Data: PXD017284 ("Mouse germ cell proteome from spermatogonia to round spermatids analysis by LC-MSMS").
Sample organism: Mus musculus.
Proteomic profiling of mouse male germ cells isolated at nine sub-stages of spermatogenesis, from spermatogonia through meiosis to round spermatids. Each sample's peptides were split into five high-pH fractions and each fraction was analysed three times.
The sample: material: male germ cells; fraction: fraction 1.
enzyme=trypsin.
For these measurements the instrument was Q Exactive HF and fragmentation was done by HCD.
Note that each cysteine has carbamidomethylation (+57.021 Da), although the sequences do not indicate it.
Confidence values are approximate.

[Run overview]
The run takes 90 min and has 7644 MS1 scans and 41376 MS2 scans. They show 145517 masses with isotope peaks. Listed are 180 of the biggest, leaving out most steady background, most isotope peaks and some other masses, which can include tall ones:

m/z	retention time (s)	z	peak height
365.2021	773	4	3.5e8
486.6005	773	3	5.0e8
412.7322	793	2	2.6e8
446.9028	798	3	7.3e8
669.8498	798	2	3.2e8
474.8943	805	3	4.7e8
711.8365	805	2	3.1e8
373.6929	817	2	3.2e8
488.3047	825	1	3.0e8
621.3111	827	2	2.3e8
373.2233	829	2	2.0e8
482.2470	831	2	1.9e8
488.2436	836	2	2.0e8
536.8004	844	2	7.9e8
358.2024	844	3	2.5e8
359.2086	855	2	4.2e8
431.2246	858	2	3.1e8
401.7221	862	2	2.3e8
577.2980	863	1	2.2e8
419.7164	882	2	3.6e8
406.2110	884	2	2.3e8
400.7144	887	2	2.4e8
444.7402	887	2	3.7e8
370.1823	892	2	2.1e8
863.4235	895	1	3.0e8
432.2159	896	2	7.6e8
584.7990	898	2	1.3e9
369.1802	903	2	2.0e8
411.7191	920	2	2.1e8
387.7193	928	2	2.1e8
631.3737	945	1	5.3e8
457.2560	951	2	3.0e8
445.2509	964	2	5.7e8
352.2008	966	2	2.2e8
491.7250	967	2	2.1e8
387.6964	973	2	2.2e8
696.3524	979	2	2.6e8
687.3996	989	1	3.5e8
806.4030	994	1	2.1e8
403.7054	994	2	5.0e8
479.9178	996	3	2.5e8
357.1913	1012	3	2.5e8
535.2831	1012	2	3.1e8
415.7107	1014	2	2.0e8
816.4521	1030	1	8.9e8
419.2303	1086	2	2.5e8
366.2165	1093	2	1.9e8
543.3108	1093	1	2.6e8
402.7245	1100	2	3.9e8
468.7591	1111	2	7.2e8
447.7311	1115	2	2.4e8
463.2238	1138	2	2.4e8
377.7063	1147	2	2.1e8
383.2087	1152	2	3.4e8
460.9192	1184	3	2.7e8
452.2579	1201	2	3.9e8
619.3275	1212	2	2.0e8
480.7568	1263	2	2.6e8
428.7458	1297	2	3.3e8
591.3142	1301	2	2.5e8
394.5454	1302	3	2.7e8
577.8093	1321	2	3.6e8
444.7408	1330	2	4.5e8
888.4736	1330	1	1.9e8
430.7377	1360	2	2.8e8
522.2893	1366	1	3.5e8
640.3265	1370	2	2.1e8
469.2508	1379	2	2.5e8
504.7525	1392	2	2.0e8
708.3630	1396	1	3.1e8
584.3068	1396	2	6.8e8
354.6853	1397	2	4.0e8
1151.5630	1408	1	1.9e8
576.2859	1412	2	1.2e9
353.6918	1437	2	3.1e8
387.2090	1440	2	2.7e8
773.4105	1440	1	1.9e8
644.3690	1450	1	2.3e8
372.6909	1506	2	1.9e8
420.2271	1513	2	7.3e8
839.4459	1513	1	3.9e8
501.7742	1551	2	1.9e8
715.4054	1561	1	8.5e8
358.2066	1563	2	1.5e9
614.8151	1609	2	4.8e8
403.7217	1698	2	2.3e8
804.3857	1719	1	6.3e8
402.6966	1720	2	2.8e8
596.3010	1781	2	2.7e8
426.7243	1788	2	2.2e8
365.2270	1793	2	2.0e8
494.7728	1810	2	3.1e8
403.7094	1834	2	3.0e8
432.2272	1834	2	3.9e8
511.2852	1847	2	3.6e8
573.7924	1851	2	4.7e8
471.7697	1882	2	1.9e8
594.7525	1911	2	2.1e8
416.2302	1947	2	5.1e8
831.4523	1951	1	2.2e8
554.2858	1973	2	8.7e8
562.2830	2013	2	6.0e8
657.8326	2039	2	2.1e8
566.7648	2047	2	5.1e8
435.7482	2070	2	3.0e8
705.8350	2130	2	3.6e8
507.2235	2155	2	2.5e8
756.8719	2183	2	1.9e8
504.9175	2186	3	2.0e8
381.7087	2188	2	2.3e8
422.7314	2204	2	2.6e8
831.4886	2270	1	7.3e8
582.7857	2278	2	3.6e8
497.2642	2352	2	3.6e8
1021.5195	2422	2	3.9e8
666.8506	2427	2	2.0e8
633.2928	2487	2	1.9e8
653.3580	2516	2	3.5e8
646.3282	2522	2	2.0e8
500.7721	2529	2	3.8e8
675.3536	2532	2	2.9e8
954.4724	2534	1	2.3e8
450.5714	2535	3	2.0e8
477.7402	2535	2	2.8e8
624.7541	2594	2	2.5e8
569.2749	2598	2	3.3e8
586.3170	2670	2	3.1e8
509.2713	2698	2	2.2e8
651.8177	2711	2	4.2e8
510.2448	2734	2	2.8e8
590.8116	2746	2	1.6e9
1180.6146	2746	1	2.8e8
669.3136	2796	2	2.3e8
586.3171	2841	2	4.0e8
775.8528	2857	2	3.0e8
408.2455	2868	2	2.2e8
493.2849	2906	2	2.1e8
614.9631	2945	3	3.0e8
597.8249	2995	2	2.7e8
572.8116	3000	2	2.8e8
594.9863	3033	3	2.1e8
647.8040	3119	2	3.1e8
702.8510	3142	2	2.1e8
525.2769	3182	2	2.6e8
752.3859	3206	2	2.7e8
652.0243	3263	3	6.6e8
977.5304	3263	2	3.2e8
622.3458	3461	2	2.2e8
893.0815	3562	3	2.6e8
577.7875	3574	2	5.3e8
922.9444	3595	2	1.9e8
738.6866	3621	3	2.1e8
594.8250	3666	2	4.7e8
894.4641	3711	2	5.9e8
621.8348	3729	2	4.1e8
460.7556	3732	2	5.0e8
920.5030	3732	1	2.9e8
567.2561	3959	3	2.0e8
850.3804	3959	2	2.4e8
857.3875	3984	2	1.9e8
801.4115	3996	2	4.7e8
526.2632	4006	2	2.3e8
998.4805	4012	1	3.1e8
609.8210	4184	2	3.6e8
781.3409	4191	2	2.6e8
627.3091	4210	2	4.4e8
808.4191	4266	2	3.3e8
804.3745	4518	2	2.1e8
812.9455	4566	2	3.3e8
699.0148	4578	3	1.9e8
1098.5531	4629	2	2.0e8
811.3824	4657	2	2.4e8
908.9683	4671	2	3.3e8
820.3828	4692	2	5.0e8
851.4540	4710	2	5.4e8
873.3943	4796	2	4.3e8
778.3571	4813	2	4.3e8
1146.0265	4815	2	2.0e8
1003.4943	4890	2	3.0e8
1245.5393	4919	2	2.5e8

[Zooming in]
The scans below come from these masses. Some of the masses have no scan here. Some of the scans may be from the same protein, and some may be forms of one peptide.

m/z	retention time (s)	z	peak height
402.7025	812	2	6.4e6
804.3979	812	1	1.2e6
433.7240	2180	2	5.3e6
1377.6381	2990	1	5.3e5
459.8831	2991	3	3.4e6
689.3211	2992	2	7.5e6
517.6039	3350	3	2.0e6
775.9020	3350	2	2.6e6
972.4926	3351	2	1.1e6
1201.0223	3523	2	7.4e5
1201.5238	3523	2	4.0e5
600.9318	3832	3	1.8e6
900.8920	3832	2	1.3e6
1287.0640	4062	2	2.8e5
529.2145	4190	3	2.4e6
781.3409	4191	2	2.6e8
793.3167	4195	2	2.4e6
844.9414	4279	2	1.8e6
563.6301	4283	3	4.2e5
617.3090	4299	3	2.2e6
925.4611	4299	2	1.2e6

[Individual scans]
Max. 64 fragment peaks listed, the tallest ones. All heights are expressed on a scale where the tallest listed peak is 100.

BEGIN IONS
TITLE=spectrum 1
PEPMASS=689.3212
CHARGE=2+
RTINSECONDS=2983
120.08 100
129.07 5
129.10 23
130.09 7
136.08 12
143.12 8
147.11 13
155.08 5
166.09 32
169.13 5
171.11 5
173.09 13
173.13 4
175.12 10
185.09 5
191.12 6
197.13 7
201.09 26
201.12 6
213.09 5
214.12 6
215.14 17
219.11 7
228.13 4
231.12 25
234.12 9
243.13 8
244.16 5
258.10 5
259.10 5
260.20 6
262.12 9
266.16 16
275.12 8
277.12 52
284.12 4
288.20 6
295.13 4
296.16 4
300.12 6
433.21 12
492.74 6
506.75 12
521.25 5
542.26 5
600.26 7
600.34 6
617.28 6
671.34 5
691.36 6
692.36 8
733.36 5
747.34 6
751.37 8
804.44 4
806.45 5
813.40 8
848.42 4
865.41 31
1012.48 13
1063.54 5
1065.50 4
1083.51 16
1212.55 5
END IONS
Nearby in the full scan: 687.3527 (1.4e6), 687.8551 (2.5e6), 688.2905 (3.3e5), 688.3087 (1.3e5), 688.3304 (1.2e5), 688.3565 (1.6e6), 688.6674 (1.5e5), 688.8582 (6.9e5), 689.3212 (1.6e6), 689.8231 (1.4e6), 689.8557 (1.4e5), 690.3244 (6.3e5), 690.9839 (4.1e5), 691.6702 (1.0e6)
ID: KHPDSSVNFAEF
Confidence: very strong
From: High mobility group protein B2 (Hmgb2, P30681)
Identified fragments:
y1: 166.09
y2: 295.13
b2: 266.16
b7: 751.37
b8: 865.41
b8^2: 433.21
b9: 1012.48
b9^2: 506.75
b10: 1083.51
b10^2: 542.26
b11: 1212.55
y2-18: 277.12
b7-18: 733.36
b10-18: 1065.50
internal-AE-28: 173.09
internal-PD-28: 185.09
internal-FA-28: 191.12
internal-AE: 201.09
internal-PD: 213.09
internal-VN: 214.12
internal-FA: 219.11
internal-NF-28: 234.12
internal-NF: 262.12
internal-PDS: 300.12
internal-PDSSVN: 600.26
immonium F: 120.08

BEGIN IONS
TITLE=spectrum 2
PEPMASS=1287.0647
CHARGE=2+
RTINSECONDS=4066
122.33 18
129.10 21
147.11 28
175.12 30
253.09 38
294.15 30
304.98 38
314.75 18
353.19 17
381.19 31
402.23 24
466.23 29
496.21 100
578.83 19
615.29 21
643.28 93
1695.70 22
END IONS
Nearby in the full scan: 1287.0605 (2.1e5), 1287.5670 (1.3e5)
ID: GSVHDFPEFDANQDAEALYTAM[Oxidation]K isolated at M+1
Confidence: strong
From: Annexin A6 (Anxa6, P14824)
Identified fragments:
y1: 147.11
y2: 294.15
y4: 466.23
b4: 381.19
b5: 496.21
b6: 643.28
y1-18: 129.10
y4-64: 402.23
a4: 353.19
a6: 615.29
internal-HD: 253.09

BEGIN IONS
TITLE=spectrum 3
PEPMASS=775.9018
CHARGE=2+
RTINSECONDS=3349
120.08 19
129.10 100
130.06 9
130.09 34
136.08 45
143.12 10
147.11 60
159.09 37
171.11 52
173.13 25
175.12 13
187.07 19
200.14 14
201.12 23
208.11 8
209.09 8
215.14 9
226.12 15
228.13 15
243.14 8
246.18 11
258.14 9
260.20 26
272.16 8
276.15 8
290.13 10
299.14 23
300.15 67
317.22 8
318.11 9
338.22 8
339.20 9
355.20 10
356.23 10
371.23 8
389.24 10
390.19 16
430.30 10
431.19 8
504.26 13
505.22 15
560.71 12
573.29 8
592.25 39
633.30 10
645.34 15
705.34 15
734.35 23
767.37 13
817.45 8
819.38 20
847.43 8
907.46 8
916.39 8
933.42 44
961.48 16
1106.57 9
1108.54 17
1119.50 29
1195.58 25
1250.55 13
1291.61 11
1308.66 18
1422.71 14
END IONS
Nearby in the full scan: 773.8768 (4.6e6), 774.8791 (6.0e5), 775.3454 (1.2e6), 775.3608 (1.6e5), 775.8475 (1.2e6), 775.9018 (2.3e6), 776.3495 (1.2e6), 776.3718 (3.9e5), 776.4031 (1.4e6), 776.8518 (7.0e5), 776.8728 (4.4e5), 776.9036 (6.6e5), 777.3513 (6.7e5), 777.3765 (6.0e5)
ID: KNLSFNITEDELK
Confidence: very strong
From: Nucleolin (Ncl, P09405)
Identified fragments:
y1: 147.11
y2: 260.20
y3: 389.24
y4: 504.26
y5: 633.30
y6: 734.35
y7: 847.43
y8: 961.48
y9: 1108.54
y10: 1195.58
y11: 1308.66
y12: 1422.71
b2: 243.14
b3: 356.23
b7: 817.45
b11: 1291.61
y1-18: 129.10
y1-17: 130.09
y3-18: 371.23
b2-17: 226.12
b3-18: 338.22
b3-17: 339.20
b5-17: 573.29
immonium F: 120.08

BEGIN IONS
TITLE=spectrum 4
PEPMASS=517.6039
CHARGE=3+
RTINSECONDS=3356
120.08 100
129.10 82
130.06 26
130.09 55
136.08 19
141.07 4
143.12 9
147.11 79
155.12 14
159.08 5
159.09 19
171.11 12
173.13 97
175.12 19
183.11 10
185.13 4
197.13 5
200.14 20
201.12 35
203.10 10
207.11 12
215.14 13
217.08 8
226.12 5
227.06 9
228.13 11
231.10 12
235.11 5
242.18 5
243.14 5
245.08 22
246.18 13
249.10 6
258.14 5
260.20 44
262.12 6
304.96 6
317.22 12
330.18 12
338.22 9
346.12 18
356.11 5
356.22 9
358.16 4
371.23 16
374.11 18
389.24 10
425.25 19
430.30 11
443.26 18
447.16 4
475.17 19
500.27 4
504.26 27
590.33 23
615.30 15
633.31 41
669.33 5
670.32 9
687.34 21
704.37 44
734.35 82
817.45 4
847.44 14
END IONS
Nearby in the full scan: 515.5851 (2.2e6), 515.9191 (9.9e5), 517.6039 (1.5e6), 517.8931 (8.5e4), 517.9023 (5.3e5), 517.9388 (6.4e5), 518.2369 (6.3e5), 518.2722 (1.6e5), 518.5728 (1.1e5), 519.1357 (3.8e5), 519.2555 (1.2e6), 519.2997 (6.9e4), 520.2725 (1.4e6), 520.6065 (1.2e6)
The same neutral mass as scan 3, at another charge and at about the same time. The peaks in common include scan 3's b7, y1, y2, y3, y4, y5, y6 and y7.
ID: KNLSFNITEDELK
Confidence: very strong
From: Nucleolin (Ncl, P09405)
Identified fragments:
y1: 147.11
y2: 260.20
y3: 389.24
y4: 504.26
y5: 633.31
y6: 734.35
y7: 847.44
b2: 243.14
b3: 356.22
b4: 443.26
b5: 590.33
b6: 704.37
b7: 817.45
y1-18: 129.10
y1-17: 130.09
y2-18: 242.18
y3-18: 371.23
y5-18: 615.30
b2-17: 226.12
b3-18: 338.22
b4-18: 425.25
b6-17: 687.34
internal-LS-28: 173.13
internal-LS-18: 183.11
internal-IT-18: 197.13
internal-NL-28: 200.14
internal-LS: 201.12
internal-TE-28: 203.10
internal-SF-28: 207.11
internal-IT: 215.14
internal-ED-28: 217.08
internal-ED-18: 227.06
internal-NL: 228.13
internal-TE: 231.10
internal-SF: 235.11
internal-ED: 245.08
internal-FN: 262.12
internal-TED: 346.12
internal-EDE-18: 356.11
internal-DEL: 358.16
internal-EDE: 374.11
internal-TEDE: 475.17
immonium F: 120.08

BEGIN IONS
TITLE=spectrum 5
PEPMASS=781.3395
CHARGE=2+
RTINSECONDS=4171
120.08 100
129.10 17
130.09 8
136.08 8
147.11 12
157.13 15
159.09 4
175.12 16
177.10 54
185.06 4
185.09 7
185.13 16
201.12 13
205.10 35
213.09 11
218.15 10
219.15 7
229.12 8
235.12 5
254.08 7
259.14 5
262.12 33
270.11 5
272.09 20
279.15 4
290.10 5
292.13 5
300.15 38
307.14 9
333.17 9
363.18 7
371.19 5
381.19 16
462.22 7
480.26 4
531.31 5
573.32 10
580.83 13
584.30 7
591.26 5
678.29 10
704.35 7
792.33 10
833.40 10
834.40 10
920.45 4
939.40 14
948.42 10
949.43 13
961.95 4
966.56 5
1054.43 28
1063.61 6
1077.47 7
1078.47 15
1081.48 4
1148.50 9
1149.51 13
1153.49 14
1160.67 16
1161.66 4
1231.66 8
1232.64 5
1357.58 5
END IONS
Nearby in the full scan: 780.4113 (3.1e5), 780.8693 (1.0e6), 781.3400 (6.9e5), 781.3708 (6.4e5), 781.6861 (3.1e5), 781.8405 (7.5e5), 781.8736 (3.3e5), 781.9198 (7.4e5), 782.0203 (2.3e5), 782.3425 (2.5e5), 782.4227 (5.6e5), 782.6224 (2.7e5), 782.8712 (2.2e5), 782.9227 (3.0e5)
ID: GFGFVDFNSEEDAK
Confidence: very strong
From: Nucleolin (Ncl, P09405)
Identified fragments:
y1: 147.11
y2: 218.15
y3: 333.17
y4: 462.22
y5: 591.26
y6: 678.29
y7: 792.33
y8: 939.40
y9: 1054.43
y10: 1153.49
y12: 1357.58
b2: 205.10
b3: 262.12
y1-18: 129.10
y1-17: 130.09
y2-17: 201.12
a2: 177.10
immonium F: 120.08

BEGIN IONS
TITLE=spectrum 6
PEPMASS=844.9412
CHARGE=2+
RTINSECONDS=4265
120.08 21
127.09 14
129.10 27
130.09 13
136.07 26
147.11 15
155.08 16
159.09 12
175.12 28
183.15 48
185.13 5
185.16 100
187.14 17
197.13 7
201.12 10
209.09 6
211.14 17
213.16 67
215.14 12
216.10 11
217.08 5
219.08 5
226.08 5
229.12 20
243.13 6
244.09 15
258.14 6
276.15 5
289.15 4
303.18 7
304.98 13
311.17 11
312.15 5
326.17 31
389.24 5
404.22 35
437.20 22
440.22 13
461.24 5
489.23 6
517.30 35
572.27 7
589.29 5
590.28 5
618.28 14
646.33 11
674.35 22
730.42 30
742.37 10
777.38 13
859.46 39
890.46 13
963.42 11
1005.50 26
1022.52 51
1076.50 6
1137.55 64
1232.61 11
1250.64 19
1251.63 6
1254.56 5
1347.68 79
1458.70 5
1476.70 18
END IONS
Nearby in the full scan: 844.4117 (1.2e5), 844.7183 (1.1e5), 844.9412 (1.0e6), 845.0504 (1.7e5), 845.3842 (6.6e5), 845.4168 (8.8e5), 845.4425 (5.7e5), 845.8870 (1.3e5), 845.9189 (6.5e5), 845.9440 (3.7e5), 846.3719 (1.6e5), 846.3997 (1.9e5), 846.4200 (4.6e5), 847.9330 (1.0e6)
ID: LVEPLDYENVITQR
Confidence: very strong
From: Dedicator of cytokinesis protein 11 (Dock11, A2AF47)
Identified fragments:
y1: 175.12
y2: 303.18
y3: 404.22
y4: 517.30
y6: 730.42
y7: 859.46
y8: 1022.52
y9: 1137.55
y10: 1250.64
y11: 1347.68
y11^2: 674.35
b2: 213.16
y8-17: 1005.50
y10-18: 1232.61
a2: 185.16
internal-PL-28: 183.15
internal-VE-28: 201.12
internal-PL: 211.14
internal-EN-28: 216.10
internal-EN-18: 226.08
internal-VE: 229.12
internal-EN: 244.09
internal-VEP: 326.17
internal-PLDY: 489.23
immonium Y: 136.07
Apparently also in the isolation window: LTNENLDLMEQLEK, charge 2, m/z 845.42; its peaks: y1 147.11, b2 215.14, y2 276.15, y3 389.24, b5 572.27, y5 646.33, y6 777.38, y7 890.46

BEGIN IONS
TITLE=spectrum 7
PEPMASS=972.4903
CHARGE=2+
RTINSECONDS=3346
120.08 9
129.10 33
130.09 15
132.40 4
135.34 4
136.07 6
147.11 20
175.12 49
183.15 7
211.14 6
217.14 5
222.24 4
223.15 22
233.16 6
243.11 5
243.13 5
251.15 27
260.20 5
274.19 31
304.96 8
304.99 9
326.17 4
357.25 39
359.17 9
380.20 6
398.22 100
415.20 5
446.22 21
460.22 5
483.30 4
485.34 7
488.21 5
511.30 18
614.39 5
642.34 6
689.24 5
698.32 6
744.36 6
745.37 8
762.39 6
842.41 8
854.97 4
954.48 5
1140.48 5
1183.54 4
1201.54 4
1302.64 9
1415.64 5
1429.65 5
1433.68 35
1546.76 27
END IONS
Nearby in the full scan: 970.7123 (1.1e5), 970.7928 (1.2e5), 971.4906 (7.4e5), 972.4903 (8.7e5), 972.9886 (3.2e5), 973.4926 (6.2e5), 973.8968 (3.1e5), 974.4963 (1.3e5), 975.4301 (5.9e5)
ID: FLHIMEDDSIEEKPLK
Confidence: very strong
From: Lysine-specific demethylase 5A (Kdm5a, Q3UXZ9)
Identified fragments:
y1: 147.11
y2: 260.20
y3: 357.25
y4: 485.34
y5: 614.39
y11: 1302.64
y12: 1433.68
y13: 1546.76
y14^2: 842.41
b3: 398.22
b4: 511.30
b5: 642.34
b10: 1201.54
y1-18: 129.10
y1-17: 130.09
b3-18: 380.20
b10-18: 1183.54
a2: 233.16
internal-PL-28: 183.15
internal-PL: 211.14
internal-LH-28: 223.15
internal-IE: 243.13
internal-LH: 251.15
immonium F: 120.08

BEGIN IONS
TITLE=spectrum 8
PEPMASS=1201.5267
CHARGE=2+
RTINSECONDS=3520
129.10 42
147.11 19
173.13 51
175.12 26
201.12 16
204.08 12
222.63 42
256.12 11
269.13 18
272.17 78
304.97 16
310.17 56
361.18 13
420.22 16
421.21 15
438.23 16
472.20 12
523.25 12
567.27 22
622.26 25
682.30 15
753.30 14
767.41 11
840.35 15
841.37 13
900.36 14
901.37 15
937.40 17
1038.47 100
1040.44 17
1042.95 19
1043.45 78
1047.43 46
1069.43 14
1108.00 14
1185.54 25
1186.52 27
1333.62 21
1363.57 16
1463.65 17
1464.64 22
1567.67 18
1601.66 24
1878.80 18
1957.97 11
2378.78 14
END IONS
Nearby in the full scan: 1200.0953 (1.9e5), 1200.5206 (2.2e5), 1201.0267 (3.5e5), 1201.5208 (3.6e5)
ID: TVDPGNSEHMFFPTSADEQYK isolated at M+2
Confidence: strong
From: Zinc finger, MYM domain containing 1 (Zmym1, Q3TJB1)
Identified fragments:
y1: 147.11
y2: 310.17
y3: 438.23
y4: 567.27
y5: 682.30
y9: 1038.47
y10: 1185.54
y12: 1463.65
y18^2: 1042.95
b2: 201.12
b9: 937.40
y1-18: 129.10
y3-18: 420.22
y3-17: 421.21
a2: 173.13
internal-PGN: 269.13
internal-PTSAD: 472.20
internal-PGNSEH: 622.26
y18^2 13C: 1043.45
y12 13C: 1464.64

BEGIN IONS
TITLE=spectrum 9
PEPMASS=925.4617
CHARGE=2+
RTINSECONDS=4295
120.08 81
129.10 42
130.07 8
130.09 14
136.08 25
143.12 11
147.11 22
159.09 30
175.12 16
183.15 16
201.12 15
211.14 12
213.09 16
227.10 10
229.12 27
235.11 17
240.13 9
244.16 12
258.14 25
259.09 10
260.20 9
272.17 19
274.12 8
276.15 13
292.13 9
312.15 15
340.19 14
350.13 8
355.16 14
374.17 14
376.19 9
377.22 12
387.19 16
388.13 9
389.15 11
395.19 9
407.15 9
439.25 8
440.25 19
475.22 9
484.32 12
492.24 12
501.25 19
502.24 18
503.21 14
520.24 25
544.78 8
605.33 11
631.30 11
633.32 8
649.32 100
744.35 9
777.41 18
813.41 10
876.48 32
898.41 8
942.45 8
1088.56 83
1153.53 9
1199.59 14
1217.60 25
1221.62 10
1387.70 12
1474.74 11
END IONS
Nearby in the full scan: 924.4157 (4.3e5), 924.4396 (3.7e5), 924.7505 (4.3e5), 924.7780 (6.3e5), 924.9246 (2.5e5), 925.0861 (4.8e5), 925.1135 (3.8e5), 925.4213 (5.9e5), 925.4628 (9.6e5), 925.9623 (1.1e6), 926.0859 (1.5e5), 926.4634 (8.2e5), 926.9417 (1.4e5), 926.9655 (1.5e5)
ID: LDFSGIEPDVKPFEEK
Confidence: very strong
From: Dedicator of cytokinesis protein 11 (Dock11, A2AF47)
Identified fragments:
y1: 147.11
y2: 276.15
y5: 649.32
y6: 777.41
y7: 876.48
y9: 1088.56
y9^2: 544.78
y10: 1217.60
y12: 1387.70
y13: 1474.74
b2: 229.12
b3: 376.19
b5: 520.24
b6: 633.32
y1-18: 129.10
y1-17: 130.09
y2-18: 258.14
y3-18: 387.19
y10-18: 1199.59
b7-18: 744.35
a2: 201.12
a5: 492.24
a6: 605.33
internal-PD: 213.09
internal-EP: 227.10
internal-FS: 235.11
internal-EE: 259.09
internal-FSG-18: 274.12
internal-FSG: 292.13
internal-PDV: 312.15
internal-IEP: 340.19
internal-DFS: 350.13
internal-PFE: 374.17
internal-DFSG: 407.15
internal-PDVK: 440.25
immonium F: 120.08

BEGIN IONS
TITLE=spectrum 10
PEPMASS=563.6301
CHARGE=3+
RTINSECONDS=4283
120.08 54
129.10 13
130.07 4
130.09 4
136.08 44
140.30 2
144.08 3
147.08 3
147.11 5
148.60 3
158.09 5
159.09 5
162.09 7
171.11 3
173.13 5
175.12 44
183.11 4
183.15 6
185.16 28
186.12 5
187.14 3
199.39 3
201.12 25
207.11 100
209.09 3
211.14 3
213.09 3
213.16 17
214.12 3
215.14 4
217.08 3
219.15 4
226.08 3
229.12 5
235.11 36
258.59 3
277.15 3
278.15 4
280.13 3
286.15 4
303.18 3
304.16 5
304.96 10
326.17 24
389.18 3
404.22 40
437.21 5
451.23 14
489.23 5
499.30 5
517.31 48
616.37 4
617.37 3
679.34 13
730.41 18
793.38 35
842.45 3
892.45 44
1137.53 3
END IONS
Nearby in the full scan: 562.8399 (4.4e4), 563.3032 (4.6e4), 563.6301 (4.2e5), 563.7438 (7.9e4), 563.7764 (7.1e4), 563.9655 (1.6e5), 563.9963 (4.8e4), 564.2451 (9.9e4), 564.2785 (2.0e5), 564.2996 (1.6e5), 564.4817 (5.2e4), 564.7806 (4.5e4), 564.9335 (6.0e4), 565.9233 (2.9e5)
Same neutral mass as scan 6, in a different charge state and at about the same time. Recurring here: scan 6's b2, y1, y2, y3, y4 and y6.
ID: LVEPLDYENVITQR
Confidence: very strong
From: Dedicator of cytokinesis protein 11 (Dock11, A2AF47)
Identified fragments:
y1: 175.12
y2: 303.18
y3: 404.22
y4: 517.31
y5: 616.37
y6: 730.41
b2: 213.16
y1-17: 158.09
y2-17: 286.15
y4-18: 499.30
a2: 185.16
internal-VEP: 326.17
internal-PLDY: 489.23
immonium Y: 136.08

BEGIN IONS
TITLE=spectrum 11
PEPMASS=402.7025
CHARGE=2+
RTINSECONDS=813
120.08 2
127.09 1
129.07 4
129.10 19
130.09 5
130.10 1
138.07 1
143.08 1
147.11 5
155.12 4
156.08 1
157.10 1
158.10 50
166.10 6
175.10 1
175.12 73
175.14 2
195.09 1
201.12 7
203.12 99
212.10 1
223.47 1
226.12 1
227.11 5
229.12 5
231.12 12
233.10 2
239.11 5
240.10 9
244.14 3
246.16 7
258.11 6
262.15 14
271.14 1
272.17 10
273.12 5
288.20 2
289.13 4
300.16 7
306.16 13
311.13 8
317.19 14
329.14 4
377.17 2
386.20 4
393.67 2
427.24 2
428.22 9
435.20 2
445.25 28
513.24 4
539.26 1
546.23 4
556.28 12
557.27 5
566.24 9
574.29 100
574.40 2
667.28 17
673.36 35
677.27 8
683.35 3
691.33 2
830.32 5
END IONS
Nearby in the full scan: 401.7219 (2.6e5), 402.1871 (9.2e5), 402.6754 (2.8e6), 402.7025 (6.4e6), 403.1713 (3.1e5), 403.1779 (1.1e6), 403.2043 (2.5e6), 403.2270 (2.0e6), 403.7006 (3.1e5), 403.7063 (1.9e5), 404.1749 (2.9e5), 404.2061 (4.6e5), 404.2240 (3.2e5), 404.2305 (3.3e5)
ID: MVEQAAR
Confidence: very strong
From: Lysine-specific demethylase 5A (Kdm5a, Q3UXZ9)
Identified fragments:
y1: 175.12
y2: 246.16
y3: 317.19
y4: 445.25
y5: 574.29
y6: 673.36
b2: 231.12
y3-17: 300.16
y4-18: 427.24
y4-17: 428.22
y5-18: 556.28
y5-17: 557.27
a2: 203.12
internal-AA: 143.08
internal-VE-28: 201.12
internal-VE: 229.12
internal-EQ-18: 240.10
internal-EQ: 258.11
internal-QAA: 271.14
internal-EQA-18: 311.13
internal-EQA: 329.14

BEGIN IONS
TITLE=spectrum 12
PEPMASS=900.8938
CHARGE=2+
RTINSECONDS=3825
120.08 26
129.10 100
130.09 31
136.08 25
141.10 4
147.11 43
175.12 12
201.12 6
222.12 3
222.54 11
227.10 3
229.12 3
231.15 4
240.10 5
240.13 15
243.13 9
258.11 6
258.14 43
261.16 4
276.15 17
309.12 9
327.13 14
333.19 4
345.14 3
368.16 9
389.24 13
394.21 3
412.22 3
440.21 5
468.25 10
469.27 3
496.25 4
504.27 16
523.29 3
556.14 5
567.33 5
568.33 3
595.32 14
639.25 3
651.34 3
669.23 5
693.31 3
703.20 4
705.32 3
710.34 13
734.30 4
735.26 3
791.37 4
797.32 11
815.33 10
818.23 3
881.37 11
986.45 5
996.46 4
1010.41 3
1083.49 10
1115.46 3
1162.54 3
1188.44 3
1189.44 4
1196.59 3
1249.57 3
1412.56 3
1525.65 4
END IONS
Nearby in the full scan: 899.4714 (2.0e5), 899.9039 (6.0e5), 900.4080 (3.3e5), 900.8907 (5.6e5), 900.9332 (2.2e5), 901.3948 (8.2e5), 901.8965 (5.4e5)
ID: KFGYVDFESAEDLEK plus an aluminium ion in place of three protons (+23.958 Da), site not determined
Confidence: strong
From: Nucleolin (Ncl, P09405)
Identified fragments:
y1: 147.11
y2: 276.15
y3: 389.24
y4: 504.27
y7: 815.33
b3: 333.19
b4: 496.25
b5: 595.32
b6: 710.34
b8: 986.45
b12: 1412.56
b13: 1525.65
y1-18: 129.10
y1-17: 130.09
y2-18: 258.14
y5-18: 639.25
y7-18: 797.32
y10-18: 1188.44
y10-17: 1189.44
a5: 567.33
internal-DL-28: 201.12
internal-DL: 229.12
internal-LE: 243.13
internal-FGY: 368.16
immonium F: 120.08
immonium Y: 136.08

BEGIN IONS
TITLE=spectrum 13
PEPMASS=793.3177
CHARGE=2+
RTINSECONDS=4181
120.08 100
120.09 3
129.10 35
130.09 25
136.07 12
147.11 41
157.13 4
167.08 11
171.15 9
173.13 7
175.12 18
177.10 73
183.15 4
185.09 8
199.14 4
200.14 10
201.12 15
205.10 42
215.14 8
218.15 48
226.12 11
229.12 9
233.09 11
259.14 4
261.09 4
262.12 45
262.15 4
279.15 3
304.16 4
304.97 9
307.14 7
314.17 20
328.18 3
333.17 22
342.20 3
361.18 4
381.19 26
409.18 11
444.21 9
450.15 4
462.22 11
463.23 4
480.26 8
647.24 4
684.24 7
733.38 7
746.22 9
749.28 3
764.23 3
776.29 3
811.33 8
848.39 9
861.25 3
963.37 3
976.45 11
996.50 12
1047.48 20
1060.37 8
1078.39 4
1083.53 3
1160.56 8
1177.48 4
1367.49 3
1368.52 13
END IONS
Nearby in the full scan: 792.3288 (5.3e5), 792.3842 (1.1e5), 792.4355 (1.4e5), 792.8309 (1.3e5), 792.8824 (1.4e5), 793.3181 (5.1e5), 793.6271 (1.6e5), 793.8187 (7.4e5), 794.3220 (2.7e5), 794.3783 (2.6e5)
Compared with scan 5, this peptide measures about 23.96 Da heavier. The peaks in common include scan 5's b2, b3, y1, y2, y3 and y4. Moved by the same mass: that scan's y8 to 963.37, y9 to 1078.39.
ID: GFGFVDFNSEEDAK plus an aluminium ion in place of three protons (+23.958 Da), site not determined
Confidence: strong
From: Nucleolin (Ncl, P09405)
Identified fragments:
y1: 147.11
y2: 218.15
y3: 333.17
y4: 462.22
y8: 963.37
y9: 1078.39
b2: 205.10
b3: 262.12
b4: 409.18
y1-18: 129.10
y1-17: 130.09
y2-18: 200.14
y2-17: 201.12
y4-18: 444.21
y6-18: 684.24
y9-18: 1060.37
a2: 177.10
a4: 381.19
internal-GFV: 304.16
immonium F: 120.08

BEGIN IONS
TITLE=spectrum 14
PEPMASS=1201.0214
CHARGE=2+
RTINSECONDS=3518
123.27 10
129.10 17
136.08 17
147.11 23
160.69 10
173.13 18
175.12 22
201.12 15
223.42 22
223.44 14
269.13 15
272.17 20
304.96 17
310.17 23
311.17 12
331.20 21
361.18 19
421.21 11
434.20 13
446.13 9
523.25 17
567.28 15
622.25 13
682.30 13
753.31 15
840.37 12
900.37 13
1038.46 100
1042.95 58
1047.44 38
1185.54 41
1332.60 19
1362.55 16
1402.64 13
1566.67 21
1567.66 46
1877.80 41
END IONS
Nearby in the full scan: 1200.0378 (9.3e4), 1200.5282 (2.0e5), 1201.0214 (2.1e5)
ID: TVDPGNSEHMFFPTSADEQYK isolated at M+1
Confidence: very strong
From: Zinc finger, MYM domain containing 1 (Zmym1, Q3TJB1)
Identified fragments:
y1: 147.11
y2: 310.17
y4: 567.28
y5: 682.30
y7: 840.37
y9: 1038.46
y10: 1185.54
y11: 1332.60
y18^2: 1042.95
b2: 201.12
y1-18: 129.10
y3-17: 421.21
y15-17^2: 900.37
a2: 173.13
internal-PGNSEH: 622.25
immonium Y: 136.08

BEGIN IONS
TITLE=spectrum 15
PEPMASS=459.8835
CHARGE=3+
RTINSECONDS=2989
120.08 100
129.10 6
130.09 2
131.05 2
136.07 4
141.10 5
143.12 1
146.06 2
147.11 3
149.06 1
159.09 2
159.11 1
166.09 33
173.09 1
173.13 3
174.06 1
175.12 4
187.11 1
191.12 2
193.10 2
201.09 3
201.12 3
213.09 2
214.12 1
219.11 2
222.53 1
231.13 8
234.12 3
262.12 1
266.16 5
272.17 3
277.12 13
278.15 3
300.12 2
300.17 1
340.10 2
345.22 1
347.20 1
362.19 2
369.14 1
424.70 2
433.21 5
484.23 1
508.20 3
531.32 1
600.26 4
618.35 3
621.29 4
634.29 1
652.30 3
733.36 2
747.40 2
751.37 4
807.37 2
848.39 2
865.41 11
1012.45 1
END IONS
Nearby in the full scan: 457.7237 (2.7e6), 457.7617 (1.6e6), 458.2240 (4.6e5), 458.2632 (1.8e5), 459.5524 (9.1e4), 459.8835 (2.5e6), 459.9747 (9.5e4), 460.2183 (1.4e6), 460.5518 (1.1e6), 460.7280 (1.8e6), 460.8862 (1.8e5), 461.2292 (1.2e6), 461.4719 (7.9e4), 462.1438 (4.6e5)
Same neutral mass as scan 1, in a different charge state and at about the same time. Recurring here: scan 1's b2, b7, b8, b8^2 and y1.
ID: KHPDSSVNFAEF
Confidence: strong
From: High mobility group protein B2 (Hmgb2, P30681)
Identified fragments:
y1: 166.09
b2: 266.16
b6: 652.30
b7: 751.37
b8: 865.41
b8^2: 433.21
y2-18: 277.12
b6-18: 634.29
b7-18: 733.36
b8-17: 848.39
b8-17^2: 424.70
internal-SV-28: 159.11
internal-AE-28: 173.09
internal-SV: 187.11
internal-FA-28: 191.12
internal-AE: 201.09
internal-PD: 213.09
internal-VN: 214.12
internal-FA: 219.11
internal-NF-28: 234.12
internal-NF: 262.12
internal-PDS: 300.12
internal-PDSSVN: 600.26
immonium F: 120.08

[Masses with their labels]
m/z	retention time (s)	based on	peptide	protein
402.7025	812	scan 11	MVEQAAR	Kdm5a
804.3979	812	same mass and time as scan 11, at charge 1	MVEQAAR	Kdm5a
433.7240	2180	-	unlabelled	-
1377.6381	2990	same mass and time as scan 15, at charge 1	KHPDSSVNFAEF	Hmgb2
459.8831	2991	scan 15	KHPDSSVNFAEF	Hmgb2
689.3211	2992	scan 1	KHPDSSVNFAEF	Hmgb2
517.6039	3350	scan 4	KNLSFNITEDELK	Ncl
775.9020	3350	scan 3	KNLSFNITEDELK	Ncl
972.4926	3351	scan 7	FLHIMEDDSIEEKPLK	Kdm5a
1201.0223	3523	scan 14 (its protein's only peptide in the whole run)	TVDPGNSEHMFFPTSADEQYK isolated at M+1	Zmym1 (rests on one peptide)
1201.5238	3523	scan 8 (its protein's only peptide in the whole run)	TVDPGNSEHMFFPTSADEQYK isolated at M+2	Zmym1 (rests on one peptide)
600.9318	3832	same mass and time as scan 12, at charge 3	KFGYVDFESAEDLEK, carrying an aluminium ion in place of three protons (+23.958 Da) at an undetermined site	Ncl
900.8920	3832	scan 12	KFGYVDFESAEDLEK and an aluminium ion in place of three protons (+23.958 Da), position not fixed by the fragments	Ncl
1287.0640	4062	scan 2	GSVHDFPEFDANQDAEALYTAM[Oxidation]K isolated at M+1	Anxa6
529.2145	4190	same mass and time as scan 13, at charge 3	GFGFVDFNSEEDAK with an aluminium ion in place of three protons (+23.958 Da); the site is not settled	Ncl
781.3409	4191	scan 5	GFGFVDFNSEEDAK	Ncl
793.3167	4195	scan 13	GFGFVDFNSEEDAK plus an aluminium ion in place of three protons (+23.958 Da), site not determined	Ncl
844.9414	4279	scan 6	LVEPLDYENVITQR	Dock11
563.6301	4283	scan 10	LVEPLDYENVITQR	Dock11
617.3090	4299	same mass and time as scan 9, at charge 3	LDFSGIEPDVKPFEEK	Dock11
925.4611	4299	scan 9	LDFSGIEPDVKPFEEK	Dock11

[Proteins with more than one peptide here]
- Scans 3, 4, 5, 12 and 13: 3 peptides of Nucleolin (Ncl, P09405). These scans cover residues 350-364, 400-412 and 608-621 of its 707 residues.
- Scans 6, 9 and 10: 2 peptides of Dedicator of cytokinesis protein 11 (Dock11, A2AF47). These scans cover residues 39-52 and 347-362 of its 2073 residues.
- Scans 7 and 11: 2 peptides of Lysine-specific demethylase 5A (Kdm5a, Q3UXZ9). These scans cover residues 1283-1289 and 1480-1495 of its 1690 residues.